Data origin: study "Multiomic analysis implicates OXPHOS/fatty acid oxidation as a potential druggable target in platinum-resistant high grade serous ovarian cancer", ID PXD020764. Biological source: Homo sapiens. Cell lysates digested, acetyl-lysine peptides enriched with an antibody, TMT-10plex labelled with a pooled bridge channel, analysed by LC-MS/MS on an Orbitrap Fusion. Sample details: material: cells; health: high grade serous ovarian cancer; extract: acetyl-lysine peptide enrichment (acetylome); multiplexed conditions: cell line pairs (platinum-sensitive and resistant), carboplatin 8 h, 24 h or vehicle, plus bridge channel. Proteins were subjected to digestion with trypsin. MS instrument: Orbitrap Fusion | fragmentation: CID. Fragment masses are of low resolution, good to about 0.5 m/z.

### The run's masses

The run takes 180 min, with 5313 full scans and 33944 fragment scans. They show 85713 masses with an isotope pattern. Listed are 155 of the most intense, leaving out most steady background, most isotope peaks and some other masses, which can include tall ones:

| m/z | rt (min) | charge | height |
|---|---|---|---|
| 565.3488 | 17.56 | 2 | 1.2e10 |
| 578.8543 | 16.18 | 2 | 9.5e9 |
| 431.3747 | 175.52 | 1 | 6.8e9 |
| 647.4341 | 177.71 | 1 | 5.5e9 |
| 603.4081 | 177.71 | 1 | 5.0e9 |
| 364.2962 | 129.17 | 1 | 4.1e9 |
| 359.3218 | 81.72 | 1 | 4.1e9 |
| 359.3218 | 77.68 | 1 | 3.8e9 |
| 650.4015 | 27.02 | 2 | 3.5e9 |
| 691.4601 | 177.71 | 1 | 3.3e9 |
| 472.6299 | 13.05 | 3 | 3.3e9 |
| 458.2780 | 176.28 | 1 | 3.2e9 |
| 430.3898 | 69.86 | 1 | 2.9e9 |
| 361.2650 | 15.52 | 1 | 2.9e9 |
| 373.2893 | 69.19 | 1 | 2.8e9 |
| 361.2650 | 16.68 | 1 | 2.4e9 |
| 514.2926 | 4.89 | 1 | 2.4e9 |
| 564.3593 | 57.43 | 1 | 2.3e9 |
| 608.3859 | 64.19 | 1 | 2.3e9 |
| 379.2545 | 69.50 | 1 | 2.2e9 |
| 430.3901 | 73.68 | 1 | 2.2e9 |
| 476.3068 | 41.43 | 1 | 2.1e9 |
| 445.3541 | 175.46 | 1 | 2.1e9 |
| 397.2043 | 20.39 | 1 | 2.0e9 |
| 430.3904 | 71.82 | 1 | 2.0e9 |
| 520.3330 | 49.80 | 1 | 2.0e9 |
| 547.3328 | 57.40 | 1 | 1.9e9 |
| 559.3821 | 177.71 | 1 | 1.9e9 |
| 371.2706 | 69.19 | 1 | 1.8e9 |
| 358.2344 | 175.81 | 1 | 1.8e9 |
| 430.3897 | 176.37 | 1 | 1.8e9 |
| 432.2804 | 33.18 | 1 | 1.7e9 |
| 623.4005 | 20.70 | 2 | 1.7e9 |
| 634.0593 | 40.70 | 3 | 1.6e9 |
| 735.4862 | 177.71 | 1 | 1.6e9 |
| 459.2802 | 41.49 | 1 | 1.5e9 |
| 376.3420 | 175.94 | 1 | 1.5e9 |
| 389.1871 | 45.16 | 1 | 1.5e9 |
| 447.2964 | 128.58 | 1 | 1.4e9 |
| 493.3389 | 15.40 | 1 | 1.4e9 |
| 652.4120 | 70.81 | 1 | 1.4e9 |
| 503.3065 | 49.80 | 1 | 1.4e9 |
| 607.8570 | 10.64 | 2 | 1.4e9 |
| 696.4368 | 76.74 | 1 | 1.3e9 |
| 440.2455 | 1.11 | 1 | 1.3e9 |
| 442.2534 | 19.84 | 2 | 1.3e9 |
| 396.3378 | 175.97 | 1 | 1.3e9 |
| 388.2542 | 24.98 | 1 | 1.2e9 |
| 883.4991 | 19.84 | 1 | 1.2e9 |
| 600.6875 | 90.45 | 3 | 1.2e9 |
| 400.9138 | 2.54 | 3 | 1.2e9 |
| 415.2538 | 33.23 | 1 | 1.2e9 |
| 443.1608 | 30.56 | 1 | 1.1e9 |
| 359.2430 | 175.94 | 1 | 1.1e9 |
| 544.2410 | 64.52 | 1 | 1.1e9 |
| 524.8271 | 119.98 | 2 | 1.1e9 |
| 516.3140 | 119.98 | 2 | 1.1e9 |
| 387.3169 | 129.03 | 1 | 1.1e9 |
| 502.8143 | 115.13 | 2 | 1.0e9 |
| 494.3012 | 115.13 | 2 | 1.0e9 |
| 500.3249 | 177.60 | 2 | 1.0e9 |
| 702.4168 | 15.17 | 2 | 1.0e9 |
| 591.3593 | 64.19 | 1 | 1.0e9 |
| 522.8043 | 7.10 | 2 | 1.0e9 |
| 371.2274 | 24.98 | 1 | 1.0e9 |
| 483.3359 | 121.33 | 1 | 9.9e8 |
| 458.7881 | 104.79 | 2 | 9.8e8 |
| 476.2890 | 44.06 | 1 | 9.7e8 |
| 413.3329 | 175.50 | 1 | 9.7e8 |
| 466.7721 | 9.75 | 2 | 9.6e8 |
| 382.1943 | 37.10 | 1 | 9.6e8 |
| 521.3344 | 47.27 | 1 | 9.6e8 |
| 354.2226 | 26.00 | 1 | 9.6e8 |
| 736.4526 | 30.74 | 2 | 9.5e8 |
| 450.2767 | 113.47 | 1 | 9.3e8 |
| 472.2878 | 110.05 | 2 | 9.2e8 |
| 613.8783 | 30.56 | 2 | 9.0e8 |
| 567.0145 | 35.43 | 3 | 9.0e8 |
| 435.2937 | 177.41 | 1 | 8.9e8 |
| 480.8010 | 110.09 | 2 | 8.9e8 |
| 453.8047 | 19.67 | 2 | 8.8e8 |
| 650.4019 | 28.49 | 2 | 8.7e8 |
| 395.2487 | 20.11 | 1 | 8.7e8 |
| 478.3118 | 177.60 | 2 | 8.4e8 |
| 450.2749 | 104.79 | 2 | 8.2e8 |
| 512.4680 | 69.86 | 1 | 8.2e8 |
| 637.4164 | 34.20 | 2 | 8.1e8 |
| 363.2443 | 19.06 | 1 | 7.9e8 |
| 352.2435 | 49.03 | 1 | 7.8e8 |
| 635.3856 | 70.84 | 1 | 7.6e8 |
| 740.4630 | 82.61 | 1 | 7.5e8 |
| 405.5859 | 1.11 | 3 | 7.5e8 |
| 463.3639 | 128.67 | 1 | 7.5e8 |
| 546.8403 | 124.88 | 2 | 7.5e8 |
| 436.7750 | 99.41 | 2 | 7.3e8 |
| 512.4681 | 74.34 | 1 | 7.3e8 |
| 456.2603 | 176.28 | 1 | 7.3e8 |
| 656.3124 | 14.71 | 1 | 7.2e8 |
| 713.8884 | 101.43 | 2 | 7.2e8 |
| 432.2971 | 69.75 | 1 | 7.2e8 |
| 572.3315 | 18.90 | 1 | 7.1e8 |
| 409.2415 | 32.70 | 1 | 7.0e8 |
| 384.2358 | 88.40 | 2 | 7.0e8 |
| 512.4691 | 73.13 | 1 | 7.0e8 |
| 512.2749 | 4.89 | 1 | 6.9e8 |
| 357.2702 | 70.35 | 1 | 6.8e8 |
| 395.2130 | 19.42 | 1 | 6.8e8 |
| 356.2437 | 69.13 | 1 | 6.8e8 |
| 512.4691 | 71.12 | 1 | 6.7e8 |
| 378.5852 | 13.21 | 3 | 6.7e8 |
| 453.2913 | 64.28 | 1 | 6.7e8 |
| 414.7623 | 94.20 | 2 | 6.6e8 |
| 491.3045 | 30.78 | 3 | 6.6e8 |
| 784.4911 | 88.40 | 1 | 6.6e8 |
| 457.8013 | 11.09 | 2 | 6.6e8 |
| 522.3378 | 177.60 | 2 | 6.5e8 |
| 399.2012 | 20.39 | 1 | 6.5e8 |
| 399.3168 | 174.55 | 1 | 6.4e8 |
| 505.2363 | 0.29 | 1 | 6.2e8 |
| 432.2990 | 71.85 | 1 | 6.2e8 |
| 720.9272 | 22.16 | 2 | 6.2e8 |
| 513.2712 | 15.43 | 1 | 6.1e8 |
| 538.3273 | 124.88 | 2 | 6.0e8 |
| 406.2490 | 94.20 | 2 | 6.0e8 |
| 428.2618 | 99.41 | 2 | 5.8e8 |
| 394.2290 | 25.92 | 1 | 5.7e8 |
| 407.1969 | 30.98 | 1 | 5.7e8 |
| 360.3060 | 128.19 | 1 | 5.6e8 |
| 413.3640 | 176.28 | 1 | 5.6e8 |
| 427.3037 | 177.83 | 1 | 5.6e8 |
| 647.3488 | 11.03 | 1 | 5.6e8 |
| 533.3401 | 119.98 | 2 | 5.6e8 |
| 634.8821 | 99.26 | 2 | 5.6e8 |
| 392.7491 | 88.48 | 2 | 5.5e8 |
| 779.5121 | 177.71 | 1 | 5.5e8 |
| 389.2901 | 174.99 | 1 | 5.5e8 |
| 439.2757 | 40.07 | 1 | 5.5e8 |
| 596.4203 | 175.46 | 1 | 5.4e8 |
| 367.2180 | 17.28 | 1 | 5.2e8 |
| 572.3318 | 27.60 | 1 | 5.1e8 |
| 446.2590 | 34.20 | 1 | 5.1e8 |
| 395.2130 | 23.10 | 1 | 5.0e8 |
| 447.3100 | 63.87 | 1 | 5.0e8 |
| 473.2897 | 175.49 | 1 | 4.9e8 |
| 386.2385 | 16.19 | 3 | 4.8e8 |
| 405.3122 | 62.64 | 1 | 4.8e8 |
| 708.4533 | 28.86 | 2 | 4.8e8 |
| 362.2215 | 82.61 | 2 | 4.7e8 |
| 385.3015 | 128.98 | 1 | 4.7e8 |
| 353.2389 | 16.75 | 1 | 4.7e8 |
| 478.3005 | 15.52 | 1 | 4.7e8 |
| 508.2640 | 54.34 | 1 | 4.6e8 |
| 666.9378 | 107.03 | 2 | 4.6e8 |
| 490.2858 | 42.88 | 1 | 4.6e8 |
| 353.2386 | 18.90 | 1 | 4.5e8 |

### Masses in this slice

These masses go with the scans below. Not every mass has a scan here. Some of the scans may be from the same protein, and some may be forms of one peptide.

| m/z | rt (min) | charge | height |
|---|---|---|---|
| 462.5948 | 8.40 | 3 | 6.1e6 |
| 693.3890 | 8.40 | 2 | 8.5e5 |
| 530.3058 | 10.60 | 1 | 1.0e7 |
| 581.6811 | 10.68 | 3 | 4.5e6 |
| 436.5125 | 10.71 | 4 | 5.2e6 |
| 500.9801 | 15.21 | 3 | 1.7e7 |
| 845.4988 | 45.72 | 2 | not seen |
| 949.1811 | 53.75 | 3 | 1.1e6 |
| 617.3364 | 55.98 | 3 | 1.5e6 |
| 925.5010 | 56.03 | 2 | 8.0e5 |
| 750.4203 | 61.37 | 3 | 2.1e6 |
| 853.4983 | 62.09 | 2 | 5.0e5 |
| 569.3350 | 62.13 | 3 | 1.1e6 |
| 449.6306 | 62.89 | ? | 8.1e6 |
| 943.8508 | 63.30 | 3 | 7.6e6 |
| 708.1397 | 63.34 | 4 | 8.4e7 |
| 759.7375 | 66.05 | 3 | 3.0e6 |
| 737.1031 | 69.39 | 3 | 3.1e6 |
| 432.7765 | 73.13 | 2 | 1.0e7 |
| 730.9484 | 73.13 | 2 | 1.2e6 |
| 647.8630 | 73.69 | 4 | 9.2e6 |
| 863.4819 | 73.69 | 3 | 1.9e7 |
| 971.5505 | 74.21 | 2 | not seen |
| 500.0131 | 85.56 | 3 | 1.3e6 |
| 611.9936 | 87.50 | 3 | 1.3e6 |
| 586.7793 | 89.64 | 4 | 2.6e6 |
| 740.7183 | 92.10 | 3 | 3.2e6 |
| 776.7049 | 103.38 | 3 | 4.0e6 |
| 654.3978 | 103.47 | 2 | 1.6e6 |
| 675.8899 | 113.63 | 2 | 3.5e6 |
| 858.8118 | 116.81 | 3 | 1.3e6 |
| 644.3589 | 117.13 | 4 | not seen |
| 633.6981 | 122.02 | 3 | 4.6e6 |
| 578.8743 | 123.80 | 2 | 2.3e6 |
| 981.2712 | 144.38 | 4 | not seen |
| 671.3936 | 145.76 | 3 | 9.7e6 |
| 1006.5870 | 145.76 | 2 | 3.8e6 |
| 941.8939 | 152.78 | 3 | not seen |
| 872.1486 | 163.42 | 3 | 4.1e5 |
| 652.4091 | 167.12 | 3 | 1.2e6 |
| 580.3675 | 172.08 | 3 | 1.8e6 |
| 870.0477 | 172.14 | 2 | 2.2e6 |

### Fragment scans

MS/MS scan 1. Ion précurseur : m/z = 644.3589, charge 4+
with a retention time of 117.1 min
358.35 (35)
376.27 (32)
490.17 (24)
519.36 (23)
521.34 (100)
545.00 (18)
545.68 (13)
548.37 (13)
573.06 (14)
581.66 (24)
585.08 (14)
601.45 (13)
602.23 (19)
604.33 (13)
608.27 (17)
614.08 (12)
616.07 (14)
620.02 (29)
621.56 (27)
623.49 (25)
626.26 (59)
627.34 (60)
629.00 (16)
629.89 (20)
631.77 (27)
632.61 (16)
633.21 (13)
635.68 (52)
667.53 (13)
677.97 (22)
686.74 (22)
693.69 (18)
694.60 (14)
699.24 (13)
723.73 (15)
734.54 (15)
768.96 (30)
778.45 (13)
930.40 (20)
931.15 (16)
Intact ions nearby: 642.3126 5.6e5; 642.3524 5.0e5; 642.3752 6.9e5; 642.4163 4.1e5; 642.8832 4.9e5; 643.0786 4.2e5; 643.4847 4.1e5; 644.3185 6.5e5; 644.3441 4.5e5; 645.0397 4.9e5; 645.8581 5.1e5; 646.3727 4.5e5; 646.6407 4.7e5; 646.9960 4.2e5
Match: (tmt)-DQLIYNLLK(ac)EEQTPQNK(tmt)
Est. probability: 90%
Lower-ranked matches: none in contention
Labelled peaks:
ion	m/z
y13+++	626.26
y1-H2O+ or y4++	358.35
y1+	376.27
y2+	490.17
y9++ or b9++	686.74
b9-H2O++ or y9-H2O++	677.97
b8++ or y8++	602.23
b4+	699.24

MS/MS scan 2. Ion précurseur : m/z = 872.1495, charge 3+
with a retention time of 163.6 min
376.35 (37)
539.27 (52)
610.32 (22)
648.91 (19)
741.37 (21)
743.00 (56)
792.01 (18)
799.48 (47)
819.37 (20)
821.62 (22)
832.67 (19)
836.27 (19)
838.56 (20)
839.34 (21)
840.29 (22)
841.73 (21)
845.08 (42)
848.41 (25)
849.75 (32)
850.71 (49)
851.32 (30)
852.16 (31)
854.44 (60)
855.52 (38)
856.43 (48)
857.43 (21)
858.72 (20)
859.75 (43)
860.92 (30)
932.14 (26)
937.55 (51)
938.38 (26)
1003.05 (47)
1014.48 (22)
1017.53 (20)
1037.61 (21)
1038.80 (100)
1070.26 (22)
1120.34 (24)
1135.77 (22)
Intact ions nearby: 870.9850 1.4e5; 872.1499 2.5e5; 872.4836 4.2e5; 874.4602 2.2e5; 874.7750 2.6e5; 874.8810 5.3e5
Match: (tmt)-QAASSLQQASLK(ac)LFEMAYK(tmt)
Est. probability: 90%
Lower-ranked matches: none in contention
Labelled peaks:
ion	m/z
b17++	1038.80
b12++	743.00
y2+	539.27
b15++	937.55
y12++	850.71
b16++	1003.05
b13++	799.48
y1+	376.35
b18++ or y18-H2O++	1120.34
y3+	610.32
y15++	1014.48
y4+	741.37
y6+	1017.53
b11-H2O++	648.91

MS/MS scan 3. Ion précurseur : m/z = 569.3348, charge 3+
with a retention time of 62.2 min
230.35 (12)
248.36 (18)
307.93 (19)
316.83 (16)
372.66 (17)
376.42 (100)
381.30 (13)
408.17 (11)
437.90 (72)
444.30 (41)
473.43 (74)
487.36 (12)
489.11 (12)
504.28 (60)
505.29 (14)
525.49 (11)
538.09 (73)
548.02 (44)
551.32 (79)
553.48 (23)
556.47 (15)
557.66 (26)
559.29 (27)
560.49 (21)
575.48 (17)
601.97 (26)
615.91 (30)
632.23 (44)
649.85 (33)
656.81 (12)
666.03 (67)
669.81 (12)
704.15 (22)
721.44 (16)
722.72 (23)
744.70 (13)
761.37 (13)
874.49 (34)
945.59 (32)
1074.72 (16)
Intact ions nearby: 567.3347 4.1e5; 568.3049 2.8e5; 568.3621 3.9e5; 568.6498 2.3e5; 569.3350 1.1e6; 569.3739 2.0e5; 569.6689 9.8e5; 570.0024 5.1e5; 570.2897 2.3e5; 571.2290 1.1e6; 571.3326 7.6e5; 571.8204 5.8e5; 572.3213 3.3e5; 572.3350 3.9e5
Match: (tmt)-FVVEK(ac)AEQQK(tmt)
Est. probability: 99%
Lower-ranked matches: none in contention
Labelled peaks:
ion	m/z
y1+	376.42
b6++	473.43
b7++	538.09
b5++	437.90
b9++	666.03
y2+	504.28
y3+	632.23
y9+++	444.30
b5+	874.49
b6+	945.59
y8++	615.91
b8++	601.97
b3+	575.48
b7+	1074.72
y3++	316.83
y2+ M+1	505.29
y4+	761.37
y4++	381.30
y2-NH3+	487.36

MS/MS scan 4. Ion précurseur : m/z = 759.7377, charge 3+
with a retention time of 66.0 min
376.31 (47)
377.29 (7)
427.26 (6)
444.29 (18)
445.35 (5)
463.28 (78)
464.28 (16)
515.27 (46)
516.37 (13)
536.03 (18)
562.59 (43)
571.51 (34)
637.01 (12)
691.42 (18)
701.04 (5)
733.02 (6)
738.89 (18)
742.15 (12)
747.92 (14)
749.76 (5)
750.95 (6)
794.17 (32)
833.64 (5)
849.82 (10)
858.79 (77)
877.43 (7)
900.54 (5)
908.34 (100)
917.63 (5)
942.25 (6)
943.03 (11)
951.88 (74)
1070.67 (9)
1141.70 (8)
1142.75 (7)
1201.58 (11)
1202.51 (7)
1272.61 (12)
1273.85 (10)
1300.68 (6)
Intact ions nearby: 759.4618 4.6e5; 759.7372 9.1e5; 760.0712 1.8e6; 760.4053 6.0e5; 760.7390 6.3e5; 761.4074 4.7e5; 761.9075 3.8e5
Match: (tmt)-TIAPC(cam)QK(ac)AMQDAEVSK(tmt)
Est. probability: 99%
Lower-ranked matches: none in contention
Labelled peaks:
ion	m/z
b14++	908.34
y2+	463.28
b13++	858.79
b15++	951.88
y1+	376.31
b3+	515.27
y3+ or b8-H2O++	562.59
b8++	571.51
b12++	794.17
b7++	536.03
b2+	444.29
y4+	691.42
y2+ M+1	464.28
b3+ M+1	516.37
b9++	637.01
b9+	1272.61
b13-H2O++ or b13-NH3++	849.82
b7+	1070.67
b8+	1141.70
y1+ M+1	377.29
y6+	877.43
b8+ M+1	1142.75
b10++	701.04
y14++	917.63
b6+	900.54
y12++	833.64

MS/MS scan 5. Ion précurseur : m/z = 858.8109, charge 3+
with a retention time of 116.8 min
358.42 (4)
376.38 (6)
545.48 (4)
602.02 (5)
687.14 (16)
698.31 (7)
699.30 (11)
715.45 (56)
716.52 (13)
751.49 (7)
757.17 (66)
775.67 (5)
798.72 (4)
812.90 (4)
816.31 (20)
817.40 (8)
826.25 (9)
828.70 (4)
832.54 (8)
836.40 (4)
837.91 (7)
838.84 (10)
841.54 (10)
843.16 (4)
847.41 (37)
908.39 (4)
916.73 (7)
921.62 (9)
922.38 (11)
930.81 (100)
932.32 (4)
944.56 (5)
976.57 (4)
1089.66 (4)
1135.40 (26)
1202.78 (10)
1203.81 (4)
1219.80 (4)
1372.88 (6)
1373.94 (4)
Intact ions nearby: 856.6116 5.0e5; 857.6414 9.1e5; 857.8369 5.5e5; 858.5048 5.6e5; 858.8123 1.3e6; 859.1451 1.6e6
Match: (tmt)-DQLIYNLLK(ac)EEQTPQNK(tmt)
Est. probability: 99%
Lower-ranked matches: none in contention
Labelled peaks:
ion	m/z
b13++	930.81
y4+	715.45
b11++	816.31
b9++ or y9++	687.14
y4+ M+1	716.52
b4+	699.30
b8+ or y8+	1202.78
b13-H2O++	921.62
b10++	751.49
y1+	376.38
y6+	944.56
b7+	1089.66
b6+	976.57

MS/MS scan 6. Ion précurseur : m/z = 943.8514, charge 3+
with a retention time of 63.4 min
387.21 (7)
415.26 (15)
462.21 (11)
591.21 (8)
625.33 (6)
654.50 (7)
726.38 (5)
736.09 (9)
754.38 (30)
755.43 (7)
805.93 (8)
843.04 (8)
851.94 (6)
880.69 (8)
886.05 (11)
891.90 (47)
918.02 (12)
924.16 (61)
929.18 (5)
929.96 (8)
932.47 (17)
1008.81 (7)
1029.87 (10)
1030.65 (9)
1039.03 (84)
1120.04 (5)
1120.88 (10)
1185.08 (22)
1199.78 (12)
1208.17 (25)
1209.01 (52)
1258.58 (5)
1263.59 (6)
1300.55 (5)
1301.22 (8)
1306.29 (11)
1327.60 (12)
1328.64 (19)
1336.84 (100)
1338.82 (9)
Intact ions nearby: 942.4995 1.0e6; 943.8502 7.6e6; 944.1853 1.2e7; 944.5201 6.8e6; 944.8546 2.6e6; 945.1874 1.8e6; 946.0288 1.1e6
Match: (tmt)-GQPLEPK(tmt)VYTMGPPREELSSR
Est. probability: 99%
Lower-ranked matches: none in contention
Labelled peaks:
ion	m/z
y16++	1039.03
b5+	754.38
y19++	1208.17
b17++	1185.08
b20++	1328.64
b2+	415.26
y4+	462.21
b20+++	886.05
b9++ or y17+++	736.09
y19+++	805.93
y5+	591.21
b12++	880.69
a2+	387.21
b5+ M+1	755.43
b4+	625.33
b11++	851.94
a5+	726.38
b16++	1120.04
b13++	929.18
y11+	1258.58

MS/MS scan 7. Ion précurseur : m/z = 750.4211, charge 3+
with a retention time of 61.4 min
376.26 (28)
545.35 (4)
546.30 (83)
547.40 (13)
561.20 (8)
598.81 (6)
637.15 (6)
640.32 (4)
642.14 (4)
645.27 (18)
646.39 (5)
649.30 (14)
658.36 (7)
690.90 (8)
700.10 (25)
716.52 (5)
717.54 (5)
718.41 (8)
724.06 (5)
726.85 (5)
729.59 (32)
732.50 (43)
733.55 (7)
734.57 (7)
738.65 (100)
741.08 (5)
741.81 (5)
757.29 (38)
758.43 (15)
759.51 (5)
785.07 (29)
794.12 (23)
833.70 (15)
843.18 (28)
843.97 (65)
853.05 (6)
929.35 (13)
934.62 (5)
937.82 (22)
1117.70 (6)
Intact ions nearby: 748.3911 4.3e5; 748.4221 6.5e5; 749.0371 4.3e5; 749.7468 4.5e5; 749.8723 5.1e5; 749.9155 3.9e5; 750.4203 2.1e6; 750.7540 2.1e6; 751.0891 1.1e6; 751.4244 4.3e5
Match: (tmt)-EMAPVPGTTTTTTSVK(ac)K(tmt)
Est. probability: 99%
Lower-ranked matches: none in contention
Labelled peaks:
ion	m/z
y2+	546.30
y4+	732.50
b5+	757.29
y1+	376.26
b12-H2O++	700.10
b14-H2O++	794.12
b16++	937.82
y3+	645.27
b5+ M+1	758.43
y5+	833.70
b11-H2O++	649.30
y2+ M+1	547.40
b3+	561.20
y4+ M+1	733.55
b10-H2O++	598.81
y6+	934.62
y3+ M+1	646.39
b4-H2O+	640.32

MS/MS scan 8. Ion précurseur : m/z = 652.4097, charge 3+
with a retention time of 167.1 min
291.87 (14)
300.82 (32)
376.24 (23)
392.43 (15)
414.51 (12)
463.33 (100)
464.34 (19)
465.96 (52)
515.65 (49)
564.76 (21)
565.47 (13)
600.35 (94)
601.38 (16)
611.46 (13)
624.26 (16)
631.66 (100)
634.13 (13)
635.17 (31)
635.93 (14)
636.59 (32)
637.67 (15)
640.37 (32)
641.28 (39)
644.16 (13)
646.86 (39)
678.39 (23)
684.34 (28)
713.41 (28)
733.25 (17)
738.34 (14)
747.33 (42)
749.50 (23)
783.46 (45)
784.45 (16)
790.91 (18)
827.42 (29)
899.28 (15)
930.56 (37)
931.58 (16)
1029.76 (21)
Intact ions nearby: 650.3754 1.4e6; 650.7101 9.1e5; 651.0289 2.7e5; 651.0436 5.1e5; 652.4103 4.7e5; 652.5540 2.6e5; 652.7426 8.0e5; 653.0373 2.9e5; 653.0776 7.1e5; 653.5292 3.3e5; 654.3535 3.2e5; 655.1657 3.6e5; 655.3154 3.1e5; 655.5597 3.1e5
Match: (tmt)-IDLIVFVVNLHSK(tmt)
Est. probability: 99%
Lower-ranked matches: none in contention
Labelled peaks:
ion	m/z
y2+	463.33
y3+	600.35
b6++	465.96
b7++	515.65
b5+	783.46
b11++	747.33
b6+	930.56
y9++	636.59
y3++	300.82
y5+	827.42
b4+	684.34
y4+	713.41
y1+	376.24
y11++	749.50
b10++	678.39
b7+	1029.76
b8++	564.76
y2+ M+1	464.34
b12++	790.91
y3+ M+1	601.38
b5+ M+1	784.45
b6+ M+1	931.58
b5++	392.43
y5++	414.51

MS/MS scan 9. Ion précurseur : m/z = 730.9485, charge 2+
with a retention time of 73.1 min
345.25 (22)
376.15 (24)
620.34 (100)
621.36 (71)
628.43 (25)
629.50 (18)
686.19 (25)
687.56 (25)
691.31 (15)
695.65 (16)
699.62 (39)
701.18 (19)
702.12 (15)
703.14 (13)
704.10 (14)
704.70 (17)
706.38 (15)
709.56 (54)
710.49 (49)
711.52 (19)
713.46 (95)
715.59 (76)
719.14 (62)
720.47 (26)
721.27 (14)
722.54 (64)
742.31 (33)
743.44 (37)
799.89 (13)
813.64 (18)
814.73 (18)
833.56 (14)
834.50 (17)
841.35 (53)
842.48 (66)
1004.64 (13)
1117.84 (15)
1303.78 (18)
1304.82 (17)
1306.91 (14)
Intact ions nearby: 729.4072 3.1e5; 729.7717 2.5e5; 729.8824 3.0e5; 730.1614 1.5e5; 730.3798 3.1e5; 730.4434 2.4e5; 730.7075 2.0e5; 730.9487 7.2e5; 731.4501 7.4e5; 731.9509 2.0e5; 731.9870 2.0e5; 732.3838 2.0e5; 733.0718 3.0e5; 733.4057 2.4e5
Match: (tmt)-DIK(ac)NVPFK(tmt)
Est. probability: 99%
Lower-ranked matches: none in contention
Labelled peaks:
ion	m/z
y3+	620.34
y4+	719.14
b5+	841.35
b4+	742.31
b3+	628.43
y1+	376.15
b1+	345.25
y5+	833.56

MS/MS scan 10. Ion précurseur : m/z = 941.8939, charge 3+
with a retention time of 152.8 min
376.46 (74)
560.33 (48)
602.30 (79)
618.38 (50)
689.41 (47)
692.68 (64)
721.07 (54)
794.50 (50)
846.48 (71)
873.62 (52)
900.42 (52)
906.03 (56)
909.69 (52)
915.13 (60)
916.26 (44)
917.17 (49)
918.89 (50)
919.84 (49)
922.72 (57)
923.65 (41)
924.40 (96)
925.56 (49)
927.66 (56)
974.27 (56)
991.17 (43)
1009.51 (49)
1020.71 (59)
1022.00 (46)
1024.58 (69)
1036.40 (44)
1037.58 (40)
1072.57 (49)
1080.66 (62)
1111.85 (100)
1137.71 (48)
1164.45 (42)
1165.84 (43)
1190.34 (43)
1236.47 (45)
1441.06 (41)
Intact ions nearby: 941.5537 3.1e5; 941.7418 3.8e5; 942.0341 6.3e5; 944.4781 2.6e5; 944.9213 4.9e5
Match: (tmt)-MTYQSIAIVFGPTLLK(tmt)PEK(tmt)
Est. probability: 99%
Lower-ranked matches: none in contention
Labelled peaks:
ion	m/z
b16++	1111.85
y3+	602.30
y1+	376.46
b7+	1024.58
b10++ or y8++	692.68
y9++ or b11++	721.07
y12++	900.42
y10++	794.50
y5+	1072.57
b8+	1137.71
y15++	1036.40
y9+	1441.06

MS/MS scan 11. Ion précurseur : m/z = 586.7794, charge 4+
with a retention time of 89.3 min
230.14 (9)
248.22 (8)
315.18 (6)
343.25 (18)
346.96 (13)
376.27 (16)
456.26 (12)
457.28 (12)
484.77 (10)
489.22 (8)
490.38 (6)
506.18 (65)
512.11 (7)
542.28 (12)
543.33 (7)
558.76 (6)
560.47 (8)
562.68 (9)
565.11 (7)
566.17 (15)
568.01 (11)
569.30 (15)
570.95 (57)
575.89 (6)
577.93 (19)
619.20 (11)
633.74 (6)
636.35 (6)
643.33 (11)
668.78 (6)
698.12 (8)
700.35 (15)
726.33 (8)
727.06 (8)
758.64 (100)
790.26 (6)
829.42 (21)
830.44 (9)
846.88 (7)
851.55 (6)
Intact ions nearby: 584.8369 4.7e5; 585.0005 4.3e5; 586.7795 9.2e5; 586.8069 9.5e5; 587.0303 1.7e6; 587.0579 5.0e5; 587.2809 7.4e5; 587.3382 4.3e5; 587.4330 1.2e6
Match: (tmt)-LNWGEPM(ox)HWHLDMYNR
Est. probability: 95%
Lower-ranked matches: none in contention
Labelled peaks:
ion	m/z
y11++	758.64
y11+++	506.18
b5+	829.42
b1+	343.25
b4+	700.35
y4-NH3+	566.17
b2+	457.28
y8++ or y13+++	568.01
b3+	643.33
b5+ M+1	830.44
y5+	698.12
y9++	636.35
y13++	851.55
y8-H2O++	558.76
a1+	315.18

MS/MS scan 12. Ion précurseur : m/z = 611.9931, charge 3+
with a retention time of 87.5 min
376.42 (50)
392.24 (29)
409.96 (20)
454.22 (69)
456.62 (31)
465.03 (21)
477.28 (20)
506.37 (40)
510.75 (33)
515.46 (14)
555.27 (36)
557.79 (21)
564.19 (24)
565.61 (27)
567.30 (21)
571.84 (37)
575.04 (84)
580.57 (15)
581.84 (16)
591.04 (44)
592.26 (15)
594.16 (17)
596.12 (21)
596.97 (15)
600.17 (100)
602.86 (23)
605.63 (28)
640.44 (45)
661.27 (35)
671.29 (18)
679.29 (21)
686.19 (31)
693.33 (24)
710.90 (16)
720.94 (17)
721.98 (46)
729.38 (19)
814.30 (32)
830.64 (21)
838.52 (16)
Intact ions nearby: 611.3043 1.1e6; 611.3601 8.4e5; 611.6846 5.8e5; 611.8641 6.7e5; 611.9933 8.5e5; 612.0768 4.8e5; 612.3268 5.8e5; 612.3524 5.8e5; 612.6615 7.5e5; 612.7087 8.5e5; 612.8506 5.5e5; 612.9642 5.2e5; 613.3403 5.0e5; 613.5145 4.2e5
Match: (tmt)-GHVLSLALQMYGC(cam)R
Est. probability: 99%
Lower-ranked matches: none in contention
Labelled peaks:
ion	m/z
y10++	600.17
b9++	575.04
b7++	454.22
b11++	721.98
b10++	640.44
y4+	555.27
b8++	510.75
y6+	814.30
y5+	686.19
y3+	392.24
b13++	830.64

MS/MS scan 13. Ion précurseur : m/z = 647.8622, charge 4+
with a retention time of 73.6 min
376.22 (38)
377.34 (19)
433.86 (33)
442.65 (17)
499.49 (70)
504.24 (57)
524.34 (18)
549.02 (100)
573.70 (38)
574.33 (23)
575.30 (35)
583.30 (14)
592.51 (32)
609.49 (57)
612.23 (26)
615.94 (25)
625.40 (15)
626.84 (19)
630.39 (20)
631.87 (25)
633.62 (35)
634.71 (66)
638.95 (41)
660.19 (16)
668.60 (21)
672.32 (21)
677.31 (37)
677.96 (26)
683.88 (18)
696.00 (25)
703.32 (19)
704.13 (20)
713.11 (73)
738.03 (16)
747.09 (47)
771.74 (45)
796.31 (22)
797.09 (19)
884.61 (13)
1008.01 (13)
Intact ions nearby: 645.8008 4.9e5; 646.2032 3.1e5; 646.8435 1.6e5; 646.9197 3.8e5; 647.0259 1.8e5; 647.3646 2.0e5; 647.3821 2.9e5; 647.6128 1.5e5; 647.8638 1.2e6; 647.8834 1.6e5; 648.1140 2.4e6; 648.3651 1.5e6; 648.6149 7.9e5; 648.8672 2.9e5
Match: (tmt)-AAQK(ac)TLLVSTSAVDNNEAQK(tmt)
Est. probability: 99%
Lower-ranked matches: none in contention
Labelled peaks:
ion	m/z
b8++	549.02
b7++	499.49
y9++	609.49
y2+	504.24
y12++	747.09
b13++	771.74
y1+	376.22
y8++	573.70
y3+	575.30
b9++	592.51
y13++	796.31
y4+	704.13
y11++	703.32
y7++	524.34
b6++	442.65
y12-H2O++	738.03
b6+	884.61
b17++	1008.01

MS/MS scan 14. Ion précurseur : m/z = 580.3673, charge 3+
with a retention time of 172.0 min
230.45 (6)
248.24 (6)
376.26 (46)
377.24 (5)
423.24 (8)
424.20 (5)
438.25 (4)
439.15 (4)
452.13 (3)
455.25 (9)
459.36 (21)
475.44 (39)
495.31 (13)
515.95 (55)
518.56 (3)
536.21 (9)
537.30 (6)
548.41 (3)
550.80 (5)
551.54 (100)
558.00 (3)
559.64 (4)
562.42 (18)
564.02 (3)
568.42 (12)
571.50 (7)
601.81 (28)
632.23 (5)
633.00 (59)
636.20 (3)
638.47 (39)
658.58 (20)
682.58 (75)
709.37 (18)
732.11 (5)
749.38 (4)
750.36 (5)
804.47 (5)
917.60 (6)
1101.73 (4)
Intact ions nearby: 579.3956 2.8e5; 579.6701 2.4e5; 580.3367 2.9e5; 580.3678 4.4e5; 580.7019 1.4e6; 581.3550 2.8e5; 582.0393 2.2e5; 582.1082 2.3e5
Match: (tmt)-LALYNLLAYVK(tmt)
Est. probability: 99%
Lower-ranked matches: none in contention
Labelled peaks:
ion	m/z
b8++	551.54
b10++	682.58
b9++	633.00
b7++	515.95
y1+	376.26
y3+	638.47
y2+	475.44
b6++	459.36
y4+	709.37
b6+	917.60
y1+ M+1	377.24
b5+	804.47
b8+	1101.73

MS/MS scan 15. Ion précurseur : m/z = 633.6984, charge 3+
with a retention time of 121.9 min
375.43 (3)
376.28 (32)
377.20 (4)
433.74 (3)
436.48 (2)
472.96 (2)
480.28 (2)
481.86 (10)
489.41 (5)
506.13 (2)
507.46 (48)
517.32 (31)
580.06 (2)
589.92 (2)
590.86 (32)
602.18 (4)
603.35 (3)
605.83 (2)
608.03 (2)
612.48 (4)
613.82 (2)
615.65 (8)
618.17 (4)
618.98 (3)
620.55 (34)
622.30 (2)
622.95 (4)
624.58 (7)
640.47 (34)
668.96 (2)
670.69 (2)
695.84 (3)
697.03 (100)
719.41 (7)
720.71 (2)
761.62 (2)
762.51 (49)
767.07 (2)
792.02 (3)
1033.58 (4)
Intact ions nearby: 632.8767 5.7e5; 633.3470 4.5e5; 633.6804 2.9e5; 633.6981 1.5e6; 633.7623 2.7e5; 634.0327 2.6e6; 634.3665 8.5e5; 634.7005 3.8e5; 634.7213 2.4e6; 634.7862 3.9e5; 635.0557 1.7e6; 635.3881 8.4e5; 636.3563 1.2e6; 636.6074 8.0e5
Match: (tmt)-YSPSQIGAFVLMK(tmt)
Est. probability: 99%
Lower-ranked matches: none in contention
Labelled peaks:
ion	m/z
b11++	697.03
b12++	762.51
y2+	507.46
b10++	640.47
y3+	620.55
b9++	590.86
y1+	376.28
b8++	517.32
b7++	481.86
y4+	719.41
b8+	1033.58
y1+ M+1	377.20
y5++	433.74
b2+	480.28

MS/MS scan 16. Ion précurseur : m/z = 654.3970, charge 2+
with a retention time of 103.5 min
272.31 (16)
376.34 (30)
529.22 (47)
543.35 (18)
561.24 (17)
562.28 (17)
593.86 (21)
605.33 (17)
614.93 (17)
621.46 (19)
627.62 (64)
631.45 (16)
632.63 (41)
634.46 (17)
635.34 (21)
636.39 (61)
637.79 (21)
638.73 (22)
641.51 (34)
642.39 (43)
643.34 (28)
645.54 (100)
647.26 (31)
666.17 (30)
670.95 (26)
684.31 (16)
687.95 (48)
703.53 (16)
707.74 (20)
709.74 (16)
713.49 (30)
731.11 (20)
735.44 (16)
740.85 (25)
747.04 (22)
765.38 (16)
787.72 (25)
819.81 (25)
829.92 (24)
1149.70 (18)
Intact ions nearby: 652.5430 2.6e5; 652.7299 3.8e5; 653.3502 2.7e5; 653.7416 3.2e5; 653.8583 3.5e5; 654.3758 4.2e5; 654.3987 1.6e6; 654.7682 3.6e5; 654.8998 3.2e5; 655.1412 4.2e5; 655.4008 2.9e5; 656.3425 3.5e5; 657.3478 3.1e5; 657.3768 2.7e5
Match: (tmt)-SLLVGFSLSR
Est. probability: 60%
Lower-ranked matches: none in contention
Labelled peaks:
ion	m/z
precursor-H2O++	645.54
b4+	642.39
y6+	666.17
b3+	543.35
y7+	765.38

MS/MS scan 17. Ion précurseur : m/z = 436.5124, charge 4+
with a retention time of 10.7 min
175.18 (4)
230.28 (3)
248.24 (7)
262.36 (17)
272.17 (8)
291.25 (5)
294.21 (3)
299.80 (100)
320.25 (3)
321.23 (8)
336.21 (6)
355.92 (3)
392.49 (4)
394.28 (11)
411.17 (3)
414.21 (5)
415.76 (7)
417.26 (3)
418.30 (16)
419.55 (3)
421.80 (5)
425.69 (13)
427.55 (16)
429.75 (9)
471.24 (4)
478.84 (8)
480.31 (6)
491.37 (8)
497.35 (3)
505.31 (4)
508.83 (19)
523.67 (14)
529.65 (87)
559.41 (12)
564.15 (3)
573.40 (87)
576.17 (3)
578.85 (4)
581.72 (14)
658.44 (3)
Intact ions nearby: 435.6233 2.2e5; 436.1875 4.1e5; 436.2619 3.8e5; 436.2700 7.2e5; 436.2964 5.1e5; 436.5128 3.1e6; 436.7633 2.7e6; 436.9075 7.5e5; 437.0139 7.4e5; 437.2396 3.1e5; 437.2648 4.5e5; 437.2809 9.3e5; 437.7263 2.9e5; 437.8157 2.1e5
Match: (tmt)-K(tmt)AEATGEK(ac)RPR
Est. probability: 99%
Lower-ranked matches: none in contention
Labelled peaks:
ion	m/z
y4++	299.80
b7++	573.40
b6++	508.83
y6+++	262.36
b10+++	523.67
a1+	559.41
b3++	394.28
b4++	429.75
y2+	272.17
b9+++	491.37
y8++	478.84
b5++	480.31
y1+	175.18
y10++	578.85

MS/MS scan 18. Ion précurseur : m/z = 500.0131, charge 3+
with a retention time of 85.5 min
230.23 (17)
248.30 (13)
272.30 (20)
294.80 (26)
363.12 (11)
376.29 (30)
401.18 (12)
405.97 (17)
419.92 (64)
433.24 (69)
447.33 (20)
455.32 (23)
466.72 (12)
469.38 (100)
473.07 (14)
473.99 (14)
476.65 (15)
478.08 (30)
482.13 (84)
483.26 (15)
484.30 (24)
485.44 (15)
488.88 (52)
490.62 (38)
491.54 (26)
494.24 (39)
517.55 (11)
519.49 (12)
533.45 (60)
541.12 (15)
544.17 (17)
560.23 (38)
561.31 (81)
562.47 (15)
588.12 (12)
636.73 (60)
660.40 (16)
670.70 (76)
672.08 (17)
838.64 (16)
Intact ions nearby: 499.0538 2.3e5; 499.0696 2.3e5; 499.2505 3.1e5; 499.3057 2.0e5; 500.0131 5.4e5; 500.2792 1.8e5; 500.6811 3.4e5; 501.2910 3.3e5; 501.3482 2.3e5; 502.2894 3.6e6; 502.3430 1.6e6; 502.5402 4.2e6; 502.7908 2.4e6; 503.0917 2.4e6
Match: (tmt)-RLLLLVQGK(tmt)
Est. probability: 99%
Lower-ranked matches: none in contention
Labelled peaks:
ion	m/z
b6++	469.38
y3+	561.31
y2+	433.24
b5++	419.92
b7++	533.45
precursor-H2O+++	494.24
y1+	376.29
b5+	838.64
y4+	660.40
y3+ M+1	562.47
b4++	363.12

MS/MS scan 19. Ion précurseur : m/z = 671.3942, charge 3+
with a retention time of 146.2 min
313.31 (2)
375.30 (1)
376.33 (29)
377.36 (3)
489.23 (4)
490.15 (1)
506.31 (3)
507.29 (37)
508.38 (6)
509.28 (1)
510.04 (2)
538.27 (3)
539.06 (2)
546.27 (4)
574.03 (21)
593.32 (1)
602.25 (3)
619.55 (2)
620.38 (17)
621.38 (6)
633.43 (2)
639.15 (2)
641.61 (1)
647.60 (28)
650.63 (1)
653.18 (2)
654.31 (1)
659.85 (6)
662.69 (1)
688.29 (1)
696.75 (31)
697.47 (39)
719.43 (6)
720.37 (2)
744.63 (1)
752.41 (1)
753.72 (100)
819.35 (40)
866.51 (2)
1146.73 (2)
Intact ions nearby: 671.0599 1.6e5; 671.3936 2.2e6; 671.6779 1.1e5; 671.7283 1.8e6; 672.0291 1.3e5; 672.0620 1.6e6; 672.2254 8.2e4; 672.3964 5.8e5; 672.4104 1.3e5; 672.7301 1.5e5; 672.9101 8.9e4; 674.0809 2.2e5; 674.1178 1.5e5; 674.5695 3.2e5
Against scan 15, the neutral mass is about 113.09 Da heavier. Recurring here: that scan's y1+, y2+, y3+ and y4+. Shifted by that mass, divided by the ion's charge: that scan's b7++ to 538.27 (b8++ here), b8++ to 574.03 (b9++ here), b9++ to 647.60 (b10++ here), b10++ to 696.75 (b11++ here), b12++ to 819.35 (b13++ here).
Match: (tmt)-LYSPSQIGAFVLMK(tmt)
Est. probability: 99%
Lower-ranked matches: none in contention
Labelled peaks:
ion	m/z
b12++ or y12++	753.72
b13++	819.35
y2+	507.29
b11++	696.75
y1+	376.33
b10++	647.60
b9++	574.03
y3+	620.38
y3+ M+1	621.38
y4+	719.43
y2+ M+1	508.38
y1+ M+1	377.36
b8++	538.27
b2+	506.31
y4+ M+1	720.37

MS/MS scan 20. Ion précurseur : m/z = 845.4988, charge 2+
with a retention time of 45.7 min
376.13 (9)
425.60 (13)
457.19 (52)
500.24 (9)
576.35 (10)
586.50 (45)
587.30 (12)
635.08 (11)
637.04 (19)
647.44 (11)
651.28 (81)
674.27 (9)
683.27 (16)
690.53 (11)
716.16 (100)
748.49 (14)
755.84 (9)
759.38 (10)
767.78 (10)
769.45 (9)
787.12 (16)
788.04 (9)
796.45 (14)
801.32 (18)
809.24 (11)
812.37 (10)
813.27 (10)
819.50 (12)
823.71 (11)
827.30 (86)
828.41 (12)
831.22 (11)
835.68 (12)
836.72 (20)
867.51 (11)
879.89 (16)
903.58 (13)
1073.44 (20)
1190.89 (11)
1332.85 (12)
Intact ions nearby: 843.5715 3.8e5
Match: (tmt)-QAASSLQQASLK(tmt)
Est. probability: 99%
Lower-ranked matches: none in contention
Labelled peaks:
ion	m/z
precursor-H2O++	836.72
y6+	903.58
y11+	1332.85
y9+	1190.89
y4+	647.44
y3+	576.35
b5+	674.27
b6-H2O+	769.45
b3+	500.24
y1+	376.13

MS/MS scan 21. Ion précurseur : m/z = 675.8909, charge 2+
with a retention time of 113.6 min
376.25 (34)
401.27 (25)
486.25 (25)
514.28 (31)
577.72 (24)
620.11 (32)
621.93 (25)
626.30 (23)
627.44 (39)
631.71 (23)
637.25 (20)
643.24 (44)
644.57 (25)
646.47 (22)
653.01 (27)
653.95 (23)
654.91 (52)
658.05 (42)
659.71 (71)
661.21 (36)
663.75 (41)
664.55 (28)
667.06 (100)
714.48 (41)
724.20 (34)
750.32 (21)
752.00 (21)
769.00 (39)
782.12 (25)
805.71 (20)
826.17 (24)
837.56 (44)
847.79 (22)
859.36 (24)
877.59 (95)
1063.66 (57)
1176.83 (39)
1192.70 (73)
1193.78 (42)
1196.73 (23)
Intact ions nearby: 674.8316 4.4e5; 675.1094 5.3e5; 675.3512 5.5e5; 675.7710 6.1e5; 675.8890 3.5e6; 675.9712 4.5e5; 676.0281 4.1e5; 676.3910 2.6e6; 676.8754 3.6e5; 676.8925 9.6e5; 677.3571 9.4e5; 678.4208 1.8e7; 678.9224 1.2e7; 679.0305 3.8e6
Match: (tmt)-GNILSYWIR
Est. probability: 99%
Lower-ranked matches: none in contention
Labelled peaks:
ion	m/z
precursor-H2O++	667.06
b6+	877.59
b7+	1063.66
y6+	837.56
b5+	714.48
b8+	1176.83
b4+	627.44
b3+	514.28
a3+	486.25
b2+	401.27
y4+	637.25

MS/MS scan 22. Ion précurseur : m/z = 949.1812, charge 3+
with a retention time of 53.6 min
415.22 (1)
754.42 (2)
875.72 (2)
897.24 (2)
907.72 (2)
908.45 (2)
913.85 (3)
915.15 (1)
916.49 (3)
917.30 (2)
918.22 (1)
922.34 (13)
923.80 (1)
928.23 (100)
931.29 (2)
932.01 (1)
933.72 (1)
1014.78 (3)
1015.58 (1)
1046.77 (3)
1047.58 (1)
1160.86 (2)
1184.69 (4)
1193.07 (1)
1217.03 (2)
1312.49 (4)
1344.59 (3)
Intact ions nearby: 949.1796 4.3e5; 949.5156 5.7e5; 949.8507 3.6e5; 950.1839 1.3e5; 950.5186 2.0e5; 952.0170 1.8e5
Match: (tmt)-GQPLEPK(tmt)VYTM(ox)GPPREELSSR
Est. probability: 60%
Lower-ranked matches: none in contention
Labelled peaks:
ion	m/z
b13-H2O++	928.23
y16++	1046.77
b5+	754.42

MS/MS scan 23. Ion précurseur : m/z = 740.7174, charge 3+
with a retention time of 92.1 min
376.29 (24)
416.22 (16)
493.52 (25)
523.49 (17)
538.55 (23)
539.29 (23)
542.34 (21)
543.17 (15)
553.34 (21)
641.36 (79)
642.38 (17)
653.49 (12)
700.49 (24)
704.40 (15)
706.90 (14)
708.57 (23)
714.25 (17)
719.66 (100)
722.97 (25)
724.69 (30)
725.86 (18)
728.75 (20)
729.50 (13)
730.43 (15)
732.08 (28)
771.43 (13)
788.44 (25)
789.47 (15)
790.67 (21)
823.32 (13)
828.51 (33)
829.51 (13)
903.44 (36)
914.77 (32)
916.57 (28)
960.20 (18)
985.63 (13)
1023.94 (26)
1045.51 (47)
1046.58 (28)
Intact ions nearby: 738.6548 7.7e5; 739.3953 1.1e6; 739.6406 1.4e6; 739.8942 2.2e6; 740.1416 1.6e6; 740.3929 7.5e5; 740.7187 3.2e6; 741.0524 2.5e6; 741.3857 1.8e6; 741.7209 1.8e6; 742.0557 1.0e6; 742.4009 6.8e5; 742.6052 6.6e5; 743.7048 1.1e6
Match: (tmt)-QALVFQC(cam)VGC(cam)GAFHLQR
Est. probability: 99%
Lower-ranked matches: none in contention
Labelled peaks:
ion	m/z
b4+	641.36
y9+	1045.51
b14++	903.44
y7+	828.51
b6+	916.57
y9+ M+1	1046.58
b5+	788.44
y5+	700.49
y13++	790.67
y4+	553.34
b3+	542.34
y9++	523.49
b4+ M+1	642.38
y3+	416.22
b5+ M+1	789.47
y7+ M+1	829.51
y6+	771.43

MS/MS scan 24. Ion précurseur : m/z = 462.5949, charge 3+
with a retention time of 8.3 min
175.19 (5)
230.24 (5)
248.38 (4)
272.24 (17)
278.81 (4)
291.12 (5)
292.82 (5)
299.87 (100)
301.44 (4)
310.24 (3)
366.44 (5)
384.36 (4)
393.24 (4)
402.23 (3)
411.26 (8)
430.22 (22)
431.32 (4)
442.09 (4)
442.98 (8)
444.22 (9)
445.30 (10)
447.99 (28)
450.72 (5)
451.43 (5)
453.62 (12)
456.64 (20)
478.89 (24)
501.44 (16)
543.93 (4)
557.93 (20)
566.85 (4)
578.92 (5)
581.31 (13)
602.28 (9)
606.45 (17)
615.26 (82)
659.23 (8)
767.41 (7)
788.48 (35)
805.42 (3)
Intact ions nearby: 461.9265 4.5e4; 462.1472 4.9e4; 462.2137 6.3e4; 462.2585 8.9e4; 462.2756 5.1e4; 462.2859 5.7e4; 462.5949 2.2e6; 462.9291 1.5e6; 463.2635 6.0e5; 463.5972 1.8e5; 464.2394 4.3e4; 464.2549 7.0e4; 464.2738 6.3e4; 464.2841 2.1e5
Against scan 17, this peptide measures about 357.26 Da lighter. Recurring here: that scan's y1+, y2+, y4++ and y8++.
Match: (tmt)-AEATGEK(ac)RPR
Est. probability: 99%
Lower-ranked matches: none in contention
Labelled peaks:
ion	m/z
y4++	299.87
b6+	788.48
y8++	478.89
b2+	430.22
b8++	557.93
precursor-H2O+++	456.64
b9++	606.45
y2+	272.24
b3+	501.44
y4-NH3+	581.31
b4+	602.28
b5+	659.23
y3-NH3+	411.26
y6-NH3+	767.41
y1+	175.19
b2+ M+1	431.32
a2+	402.23

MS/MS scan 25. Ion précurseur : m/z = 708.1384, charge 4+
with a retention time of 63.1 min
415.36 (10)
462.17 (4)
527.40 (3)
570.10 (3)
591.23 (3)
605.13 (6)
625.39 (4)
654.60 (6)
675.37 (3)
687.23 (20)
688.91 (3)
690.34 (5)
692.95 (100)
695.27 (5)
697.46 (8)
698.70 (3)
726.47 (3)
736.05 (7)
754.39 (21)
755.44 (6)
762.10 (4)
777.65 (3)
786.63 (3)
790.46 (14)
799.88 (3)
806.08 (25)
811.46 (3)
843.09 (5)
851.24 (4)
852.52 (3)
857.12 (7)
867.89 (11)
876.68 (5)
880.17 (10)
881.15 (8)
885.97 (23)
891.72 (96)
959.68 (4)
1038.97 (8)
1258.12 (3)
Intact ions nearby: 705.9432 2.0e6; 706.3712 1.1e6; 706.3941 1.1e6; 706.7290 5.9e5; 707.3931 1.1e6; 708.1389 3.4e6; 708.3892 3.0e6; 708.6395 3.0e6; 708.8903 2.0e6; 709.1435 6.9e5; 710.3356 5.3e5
Same neutral mass as scan 6, at another charge and at about the same time. The peaks in common include scan 6's b2+, b4+, b5+, b20+++, y4+, y5+, y16++ and y19+++.
Match: (tmt)-GQPLEPK(tmt)VYTMGPPREELSSR
Est. probability: 99%
Lower-ranked matches: none in contention
Labelled peaks:
ion	m/z
y16+++	692.95
y19+++	806.08
b20+++	885.97
b5+	754.39
b17+++	790.46
b2+	415.36
y16++	1038.97
b5+ M+1	755.44
b4+	625.39
y4+	462.17
y13++	762.10
b10++	786.63
y5+	591.23
y14++	811.46

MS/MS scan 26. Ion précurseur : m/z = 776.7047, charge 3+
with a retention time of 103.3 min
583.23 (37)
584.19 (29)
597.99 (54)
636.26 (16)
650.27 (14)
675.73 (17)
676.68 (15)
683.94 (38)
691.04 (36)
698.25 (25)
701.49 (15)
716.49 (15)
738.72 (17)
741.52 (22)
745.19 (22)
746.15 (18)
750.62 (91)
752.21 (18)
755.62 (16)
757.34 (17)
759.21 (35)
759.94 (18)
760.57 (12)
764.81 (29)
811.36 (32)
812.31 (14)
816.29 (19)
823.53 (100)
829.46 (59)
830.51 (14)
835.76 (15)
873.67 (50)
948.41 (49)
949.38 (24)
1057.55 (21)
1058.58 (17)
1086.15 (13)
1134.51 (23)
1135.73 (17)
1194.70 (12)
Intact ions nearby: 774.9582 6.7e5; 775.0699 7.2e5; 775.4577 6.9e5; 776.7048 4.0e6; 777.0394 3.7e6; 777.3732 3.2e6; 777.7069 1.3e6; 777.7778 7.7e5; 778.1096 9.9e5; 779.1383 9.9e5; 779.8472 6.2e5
Against scan 11, this peptide measures about 16.00 Da lighter. Shared peaks include scan 11's b5+, y5+ and y9++. Moved by the same mass, divided by the ion's charge: scan 11's y11++ to 750.62.
Match: (tmt)-LNWGEPMHWHLDMYNR
Est. probability: 99%
Lower-ranked matches: none in contention
Labelled peaks:
ion	m/z
y11++	750.62
b5+	829.46
b8++	597.99
b12++	873.67
y7+	948.41
y4+	583.23
b9++	691.04
b10++	759.21
y6+	811.36
y5+	698.25
y7+ M+1	949.38
y8+	1134.51
b7+	1057.55
b7+ M+1	1058.58
y9++	636.26
y6+ M+1	812.31
b5+ M+1	830.51
b8+	1194.70

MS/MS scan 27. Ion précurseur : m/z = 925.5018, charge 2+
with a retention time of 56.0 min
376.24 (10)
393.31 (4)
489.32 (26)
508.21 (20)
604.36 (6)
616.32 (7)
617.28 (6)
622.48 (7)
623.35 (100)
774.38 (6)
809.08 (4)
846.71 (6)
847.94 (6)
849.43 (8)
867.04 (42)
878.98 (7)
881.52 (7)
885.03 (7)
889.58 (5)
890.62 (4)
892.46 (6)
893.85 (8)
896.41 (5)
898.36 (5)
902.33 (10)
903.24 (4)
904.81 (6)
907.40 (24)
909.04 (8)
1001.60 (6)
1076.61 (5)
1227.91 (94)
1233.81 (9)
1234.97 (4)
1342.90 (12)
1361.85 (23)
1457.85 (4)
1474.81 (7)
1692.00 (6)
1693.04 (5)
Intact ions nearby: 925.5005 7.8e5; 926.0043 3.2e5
Match: (tmt)-YDDPEVQK(ac)DIK(tmt)
Est. probability: 99%
Lower-ranked matches: none in contention
Labelled peaks:
ion	m/z
b3+	623.35
y8+	1227.91
y2+	489.32
b9+	1361.85
b2+	508.21
y9+	1342.90
y1+	376.24
y5+	902.33
b5+	849.43
b10+	1474.81
y6+	1001.60
y4+	774.38
y3+	604.36
b7+	1076.61
b1+	393.31
y5+ M+1	903.24

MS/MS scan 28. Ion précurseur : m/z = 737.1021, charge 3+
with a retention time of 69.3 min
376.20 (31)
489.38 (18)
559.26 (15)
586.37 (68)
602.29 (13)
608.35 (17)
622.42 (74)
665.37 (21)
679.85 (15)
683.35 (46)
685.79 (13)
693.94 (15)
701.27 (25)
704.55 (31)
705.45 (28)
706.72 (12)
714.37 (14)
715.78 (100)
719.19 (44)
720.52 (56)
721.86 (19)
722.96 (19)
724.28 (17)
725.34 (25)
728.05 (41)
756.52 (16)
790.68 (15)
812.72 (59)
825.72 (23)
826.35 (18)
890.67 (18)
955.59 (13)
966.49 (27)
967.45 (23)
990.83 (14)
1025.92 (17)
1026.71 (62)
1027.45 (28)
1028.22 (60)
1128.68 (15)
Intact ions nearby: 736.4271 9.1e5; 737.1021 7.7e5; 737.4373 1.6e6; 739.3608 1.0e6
Match: (tmt)-AEEAGGTRLEPLK(ac)PLK(tmt)
Est. probability: 99%
Lower-ranked matches: none in contention
Labelled peaks:
ion	m/z
b10++	622.42
y3+	586.37
b13++	812.72
y9++	683.35
y1+	376.20
y6+	966.49
y2+	489.38
y13++	826.35
y14++	890.67
y4+	756.52
y12++	790.68
b3+	559.26
a4+	602.29

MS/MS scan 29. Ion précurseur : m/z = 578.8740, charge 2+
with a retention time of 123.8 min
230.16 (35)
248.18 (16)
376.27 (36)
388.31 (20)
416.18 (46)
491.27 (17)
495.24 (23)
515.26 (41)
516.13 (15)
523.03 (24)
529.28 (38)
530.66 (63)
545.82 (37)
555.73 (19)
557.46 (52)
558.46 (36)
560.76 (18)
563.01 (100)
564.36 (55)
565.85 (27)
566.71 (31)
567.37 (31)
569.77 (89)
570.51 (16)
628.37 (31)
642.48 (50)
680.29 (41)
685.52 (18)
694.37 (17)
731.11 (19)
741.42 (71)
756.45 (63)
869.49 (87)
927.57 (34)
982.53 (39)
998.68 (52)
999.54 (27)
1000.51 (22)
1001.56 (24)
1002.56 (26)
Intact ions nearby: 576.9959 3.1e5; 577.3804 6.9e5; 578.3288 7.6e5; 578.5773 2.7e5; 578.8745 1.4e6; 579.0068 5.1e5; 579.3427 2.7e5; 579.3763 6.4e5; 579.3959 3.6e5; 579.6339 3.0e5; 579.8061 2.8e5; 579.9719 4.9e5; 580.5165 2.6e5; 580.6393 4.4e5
Match: (tmt)-WVLGALLR
Est. probability: 99%
Lower-ranked matches: none in contention
Labelled peaks:
ion	m/z
precursor-H2O++	569.77
b6+	869.49
y7+	741.42
b5+	756.45
y6+	642.48
b1+	416.18
b2+	515.26
b7+	982.53
y5+	529.28
b3+	628.37
a1+	388.31
b4+	685.52
b2+ M+1	516.13

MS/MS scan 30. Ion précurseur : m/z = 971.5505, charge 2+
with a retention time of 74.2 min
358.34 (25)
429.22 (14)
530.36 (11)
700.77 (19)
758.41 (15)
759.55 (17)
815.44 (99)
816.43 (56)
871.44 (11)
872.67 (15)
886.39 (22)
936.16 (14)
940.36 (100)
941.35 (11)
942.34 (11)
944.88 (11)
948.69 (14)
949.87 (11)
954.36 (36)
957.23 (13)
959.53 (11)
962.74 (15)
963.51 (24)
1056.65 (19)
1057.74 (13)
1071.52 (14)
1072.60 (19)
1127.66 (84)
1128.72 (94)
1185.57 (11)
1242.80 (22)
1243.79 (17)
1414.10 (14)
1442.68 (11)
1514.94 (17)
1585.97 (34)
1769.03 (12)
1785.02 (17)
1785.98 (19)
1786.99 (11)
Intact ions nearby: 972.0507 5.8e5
Match: (tmt)-QATK(ac)DAGQISGLNVLR
Est. probability: 99%
Lower-ranked matches: none in contention
Labelled peaks:
ion	m/z
b5+	815.44
y11+	1127.66
b5+ M+1	816.43
b1+	358.34
precursor-NH3++	963.51
y12+	1242.80
b6+	886.39
y10+	1056.65
y12+ M+1	1243.79
y7+	758.41
precursor-H2O++	962.74
b2+	429.22
b8+	1071.52
y10+ M+1	1057.74
b3+	530.36
y8+	871.44

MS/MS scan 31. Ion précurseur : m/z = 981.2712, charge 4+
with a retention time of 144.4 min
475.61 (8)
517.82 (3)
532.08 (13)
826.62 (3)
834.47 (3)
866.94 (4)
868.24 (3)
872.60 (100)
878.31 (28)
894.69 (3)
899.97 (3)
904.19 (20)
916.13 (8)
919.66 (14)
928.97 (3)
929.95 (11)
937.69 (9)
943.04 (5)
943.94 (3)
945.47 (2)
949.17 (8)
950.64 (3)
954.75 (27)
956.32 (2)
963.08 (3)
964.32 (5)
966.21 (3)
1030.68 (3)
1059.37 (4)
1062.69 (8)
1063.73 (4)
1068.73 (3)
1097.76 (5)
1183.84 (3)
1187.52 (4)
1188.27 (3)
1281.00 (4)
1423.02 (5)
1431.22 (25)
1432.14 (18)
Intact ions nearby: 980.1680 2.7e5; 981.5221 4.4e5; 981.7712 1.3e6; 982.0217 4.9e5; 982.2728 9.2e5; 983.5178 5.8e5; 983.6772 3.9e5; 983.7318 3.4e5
Match: (tmt)-NHLIQNIPGFWGQAFQNHPQLASFLNSQEK(tmt)
Est. probability: 90%
Lower-ranked matches: none in contention
Labelled peaks:
ion	m/z
y23++	1431.22
b7++	532.08
b23-H2O+++	937.69
b6++	475.61
b7+	1062.69
y16++	1059.37
b7+ M+1	1063.73
y5+	834.47
b13++	868.24

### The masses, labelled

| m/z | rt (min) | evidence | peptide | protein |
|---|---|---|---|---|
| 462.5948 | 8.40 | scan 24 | (tmt)-AEATGEK(ac)RPR | HMGA2 |
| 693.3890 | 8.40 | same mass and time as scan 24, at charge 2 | (tmt)-AEATGEK(ac)RPR | HMGA2 |
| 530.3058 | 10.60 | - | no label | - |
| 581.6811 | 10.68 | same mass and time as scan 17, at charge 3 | (tmt)-K(tmt)AEATGEK(ac)RPR | HMGA2 |
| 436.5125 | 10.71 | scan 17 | (tmt)-K(tmt)AEATGEK(ac)RPR | HMGA2 |
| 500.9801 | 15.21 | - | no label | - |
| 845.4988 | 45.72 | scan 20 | (tmt)-QAASSLQQASLK(tmt) | HSPA9 |
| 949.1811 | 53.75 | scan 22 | (tmt)-GQPLEPK(tmt)VYTM(ox)GPPREELSSR (uncertain) | - |
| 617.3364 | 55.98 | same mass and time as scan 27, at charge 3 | (tmt)-YDDPEVQK(ac)DIK(tmt) | HSPA9 |
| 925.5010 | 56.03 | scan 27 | (tmt)-YDDPEVQK(ac)DIK(tmt) | HSPA9 |
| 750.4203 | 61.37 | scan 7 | (tmt)-EMAPVPGTTTTTTSVK(ac)K(tmt) | RNF40 |
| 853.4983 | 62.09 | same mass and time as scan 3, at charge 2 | (tmt)-FVVEK(ac)AEQQK(tmt) | PHB1 |
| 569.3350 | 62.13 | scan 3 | (tmt)-FVVEK(ac)AEQQK(tmt) | PHB1 |
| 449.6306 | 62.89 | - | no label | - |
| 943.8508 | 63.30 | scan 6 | (tmt)-GQPLEPK(tmt)VYTMGPPREELSSR | - |
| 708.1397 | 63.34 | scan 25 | (tmt)-GQPLEPK(tmt)VYTMGPPREELSSR | - |
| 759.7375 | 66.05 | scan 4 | (tmt)-TIAPC(cam)QK(ac)AMQDAEVSK(tmt) | HSPA9 |
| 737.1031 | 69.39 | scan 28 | (tmt)-AEEAGGTRLEPLK(ac)PLK(tmt) | PRR12 |
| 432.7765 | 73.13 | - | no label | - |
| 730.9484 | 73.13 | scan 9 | (tmt)-DIK(ac)NVPFK(tmt) | HSPA9 |
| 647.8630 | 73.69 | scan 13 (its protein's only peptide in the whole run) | (tmt)-AAQK(ac)TLLVSTSAVDNNEAQK(tmt) | RBM26 (rests on one peptide) |
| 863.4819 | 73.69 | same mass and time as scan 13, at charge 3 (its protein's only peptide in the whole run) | (tmt)-AAQK(ac)TLLVSTSAVDNNEAQK(tmt) | RBM26 (rests on one peptide) |
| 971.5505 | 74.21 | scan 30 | (tmt)-QATK(ac)DAGQISGLNVLR | HSPA9 |
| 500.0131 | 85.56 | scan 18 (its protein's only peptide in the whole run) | (tmt)-RLLLLVQGK(tmt) | NOL3 (rests on one peptide) |
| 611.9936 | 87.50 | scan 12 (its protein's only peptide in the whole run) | (tmt)-GHVLSLALQMYGC(cam)R | PUM1 (rests on one peptide) |
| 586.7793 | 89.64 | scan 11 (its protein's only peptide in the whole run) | (tmt)-LNWGEPM(ox)HWHLDMYNR | NDUFB8 (rests on one peptide) |
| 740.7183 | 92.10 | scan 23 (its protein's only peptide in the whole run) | (tmt)-QALVFQC(cam)VGC(cam)GAFHLQR | TRMT1 (rests on one peptide) |
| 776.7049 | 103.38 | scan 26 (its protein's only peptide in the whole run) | (tmt)-LNWGEPMHWHLDMYNR | NDUFB8 (rests on one peptide) |
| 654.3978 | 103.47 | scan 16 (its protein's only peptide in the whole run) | (tmt)-SLLVGFSLSR (uncertain) | GPR108, if the peptide is right (rests on one peptide) |
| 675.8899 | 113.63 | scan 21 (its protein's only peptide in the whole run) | (tmt)-GNILSYWIR | TMEM126A (rests on one peptide) |
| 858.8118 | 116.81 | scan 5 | (tmt)-DQLIYNLLK(ac)EEQTPQNK(tmt) | LDHA |
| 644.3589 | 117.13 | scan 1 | (tmt)-DQLIYNLLK(ac)EEQTPQNK(tmt) | LDHA |
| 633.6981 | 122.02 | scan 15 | (tmt)-YSPSQIGAFVLMK(tmt) | HSPA9 |
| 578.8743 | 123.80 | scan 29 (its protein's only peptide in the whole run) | (tmt)-WVLGALLR | GRSF1 (rests on one peptide) |
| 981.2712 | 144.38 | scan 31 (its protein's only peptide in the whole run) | (tmt)-NHLIQNIPGFWGQAFQNHPQLASFLNSQEK(tmt) | TSPYL5 (rests on one peptide) |
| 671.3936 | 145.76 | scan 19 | (tmt)-LYSPSQIGAFVLMK(tmt) | HSPA9 |
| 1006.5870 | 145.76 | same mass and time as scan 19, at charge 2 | (tmt)-LYSPSQIGAFVLMK(tmt) | HSPA9 |
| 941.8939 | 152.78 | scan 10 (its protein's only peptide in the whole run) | (tmt)-MTYQSIAIVFGPTLLK(tmt)PEK(tmt) | ARHGAP12 (rests on one peptide) |
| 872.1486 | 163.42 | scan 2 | (tmt)-QAASSLQQASLK(ac)LFEMAYK(tmt) | HSPA9 |
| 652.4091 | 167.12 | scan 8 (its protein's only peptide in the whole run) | (tmt)-IDLIVFVVNLHSK(tmt) | CENPM (rests on one peptide) |
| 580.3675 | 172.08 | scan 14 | (tmt)-LALYNLLAYVK(tmt) | IFIT5 |
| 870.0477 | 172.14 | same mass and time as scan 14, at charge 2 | (tmt)-LALYNLLAYVK(tmt) | IFIT5 |

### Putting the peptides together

- Scans 2, 4, 9, 15, 19, 20, 27 and 30: 8 peptides of Stress-70 protein, mitochondrial (HSPA9, P38646). These scans cover residues 128-143, 160-173, 203-218, 362-377 and 635-653 of its 679 residues.
- Scans 17 and 24: 2 peptides of High mobility group protein HMGI-C (HMGA2, P52926). These scans cover residues 67-77 of its 109 residues.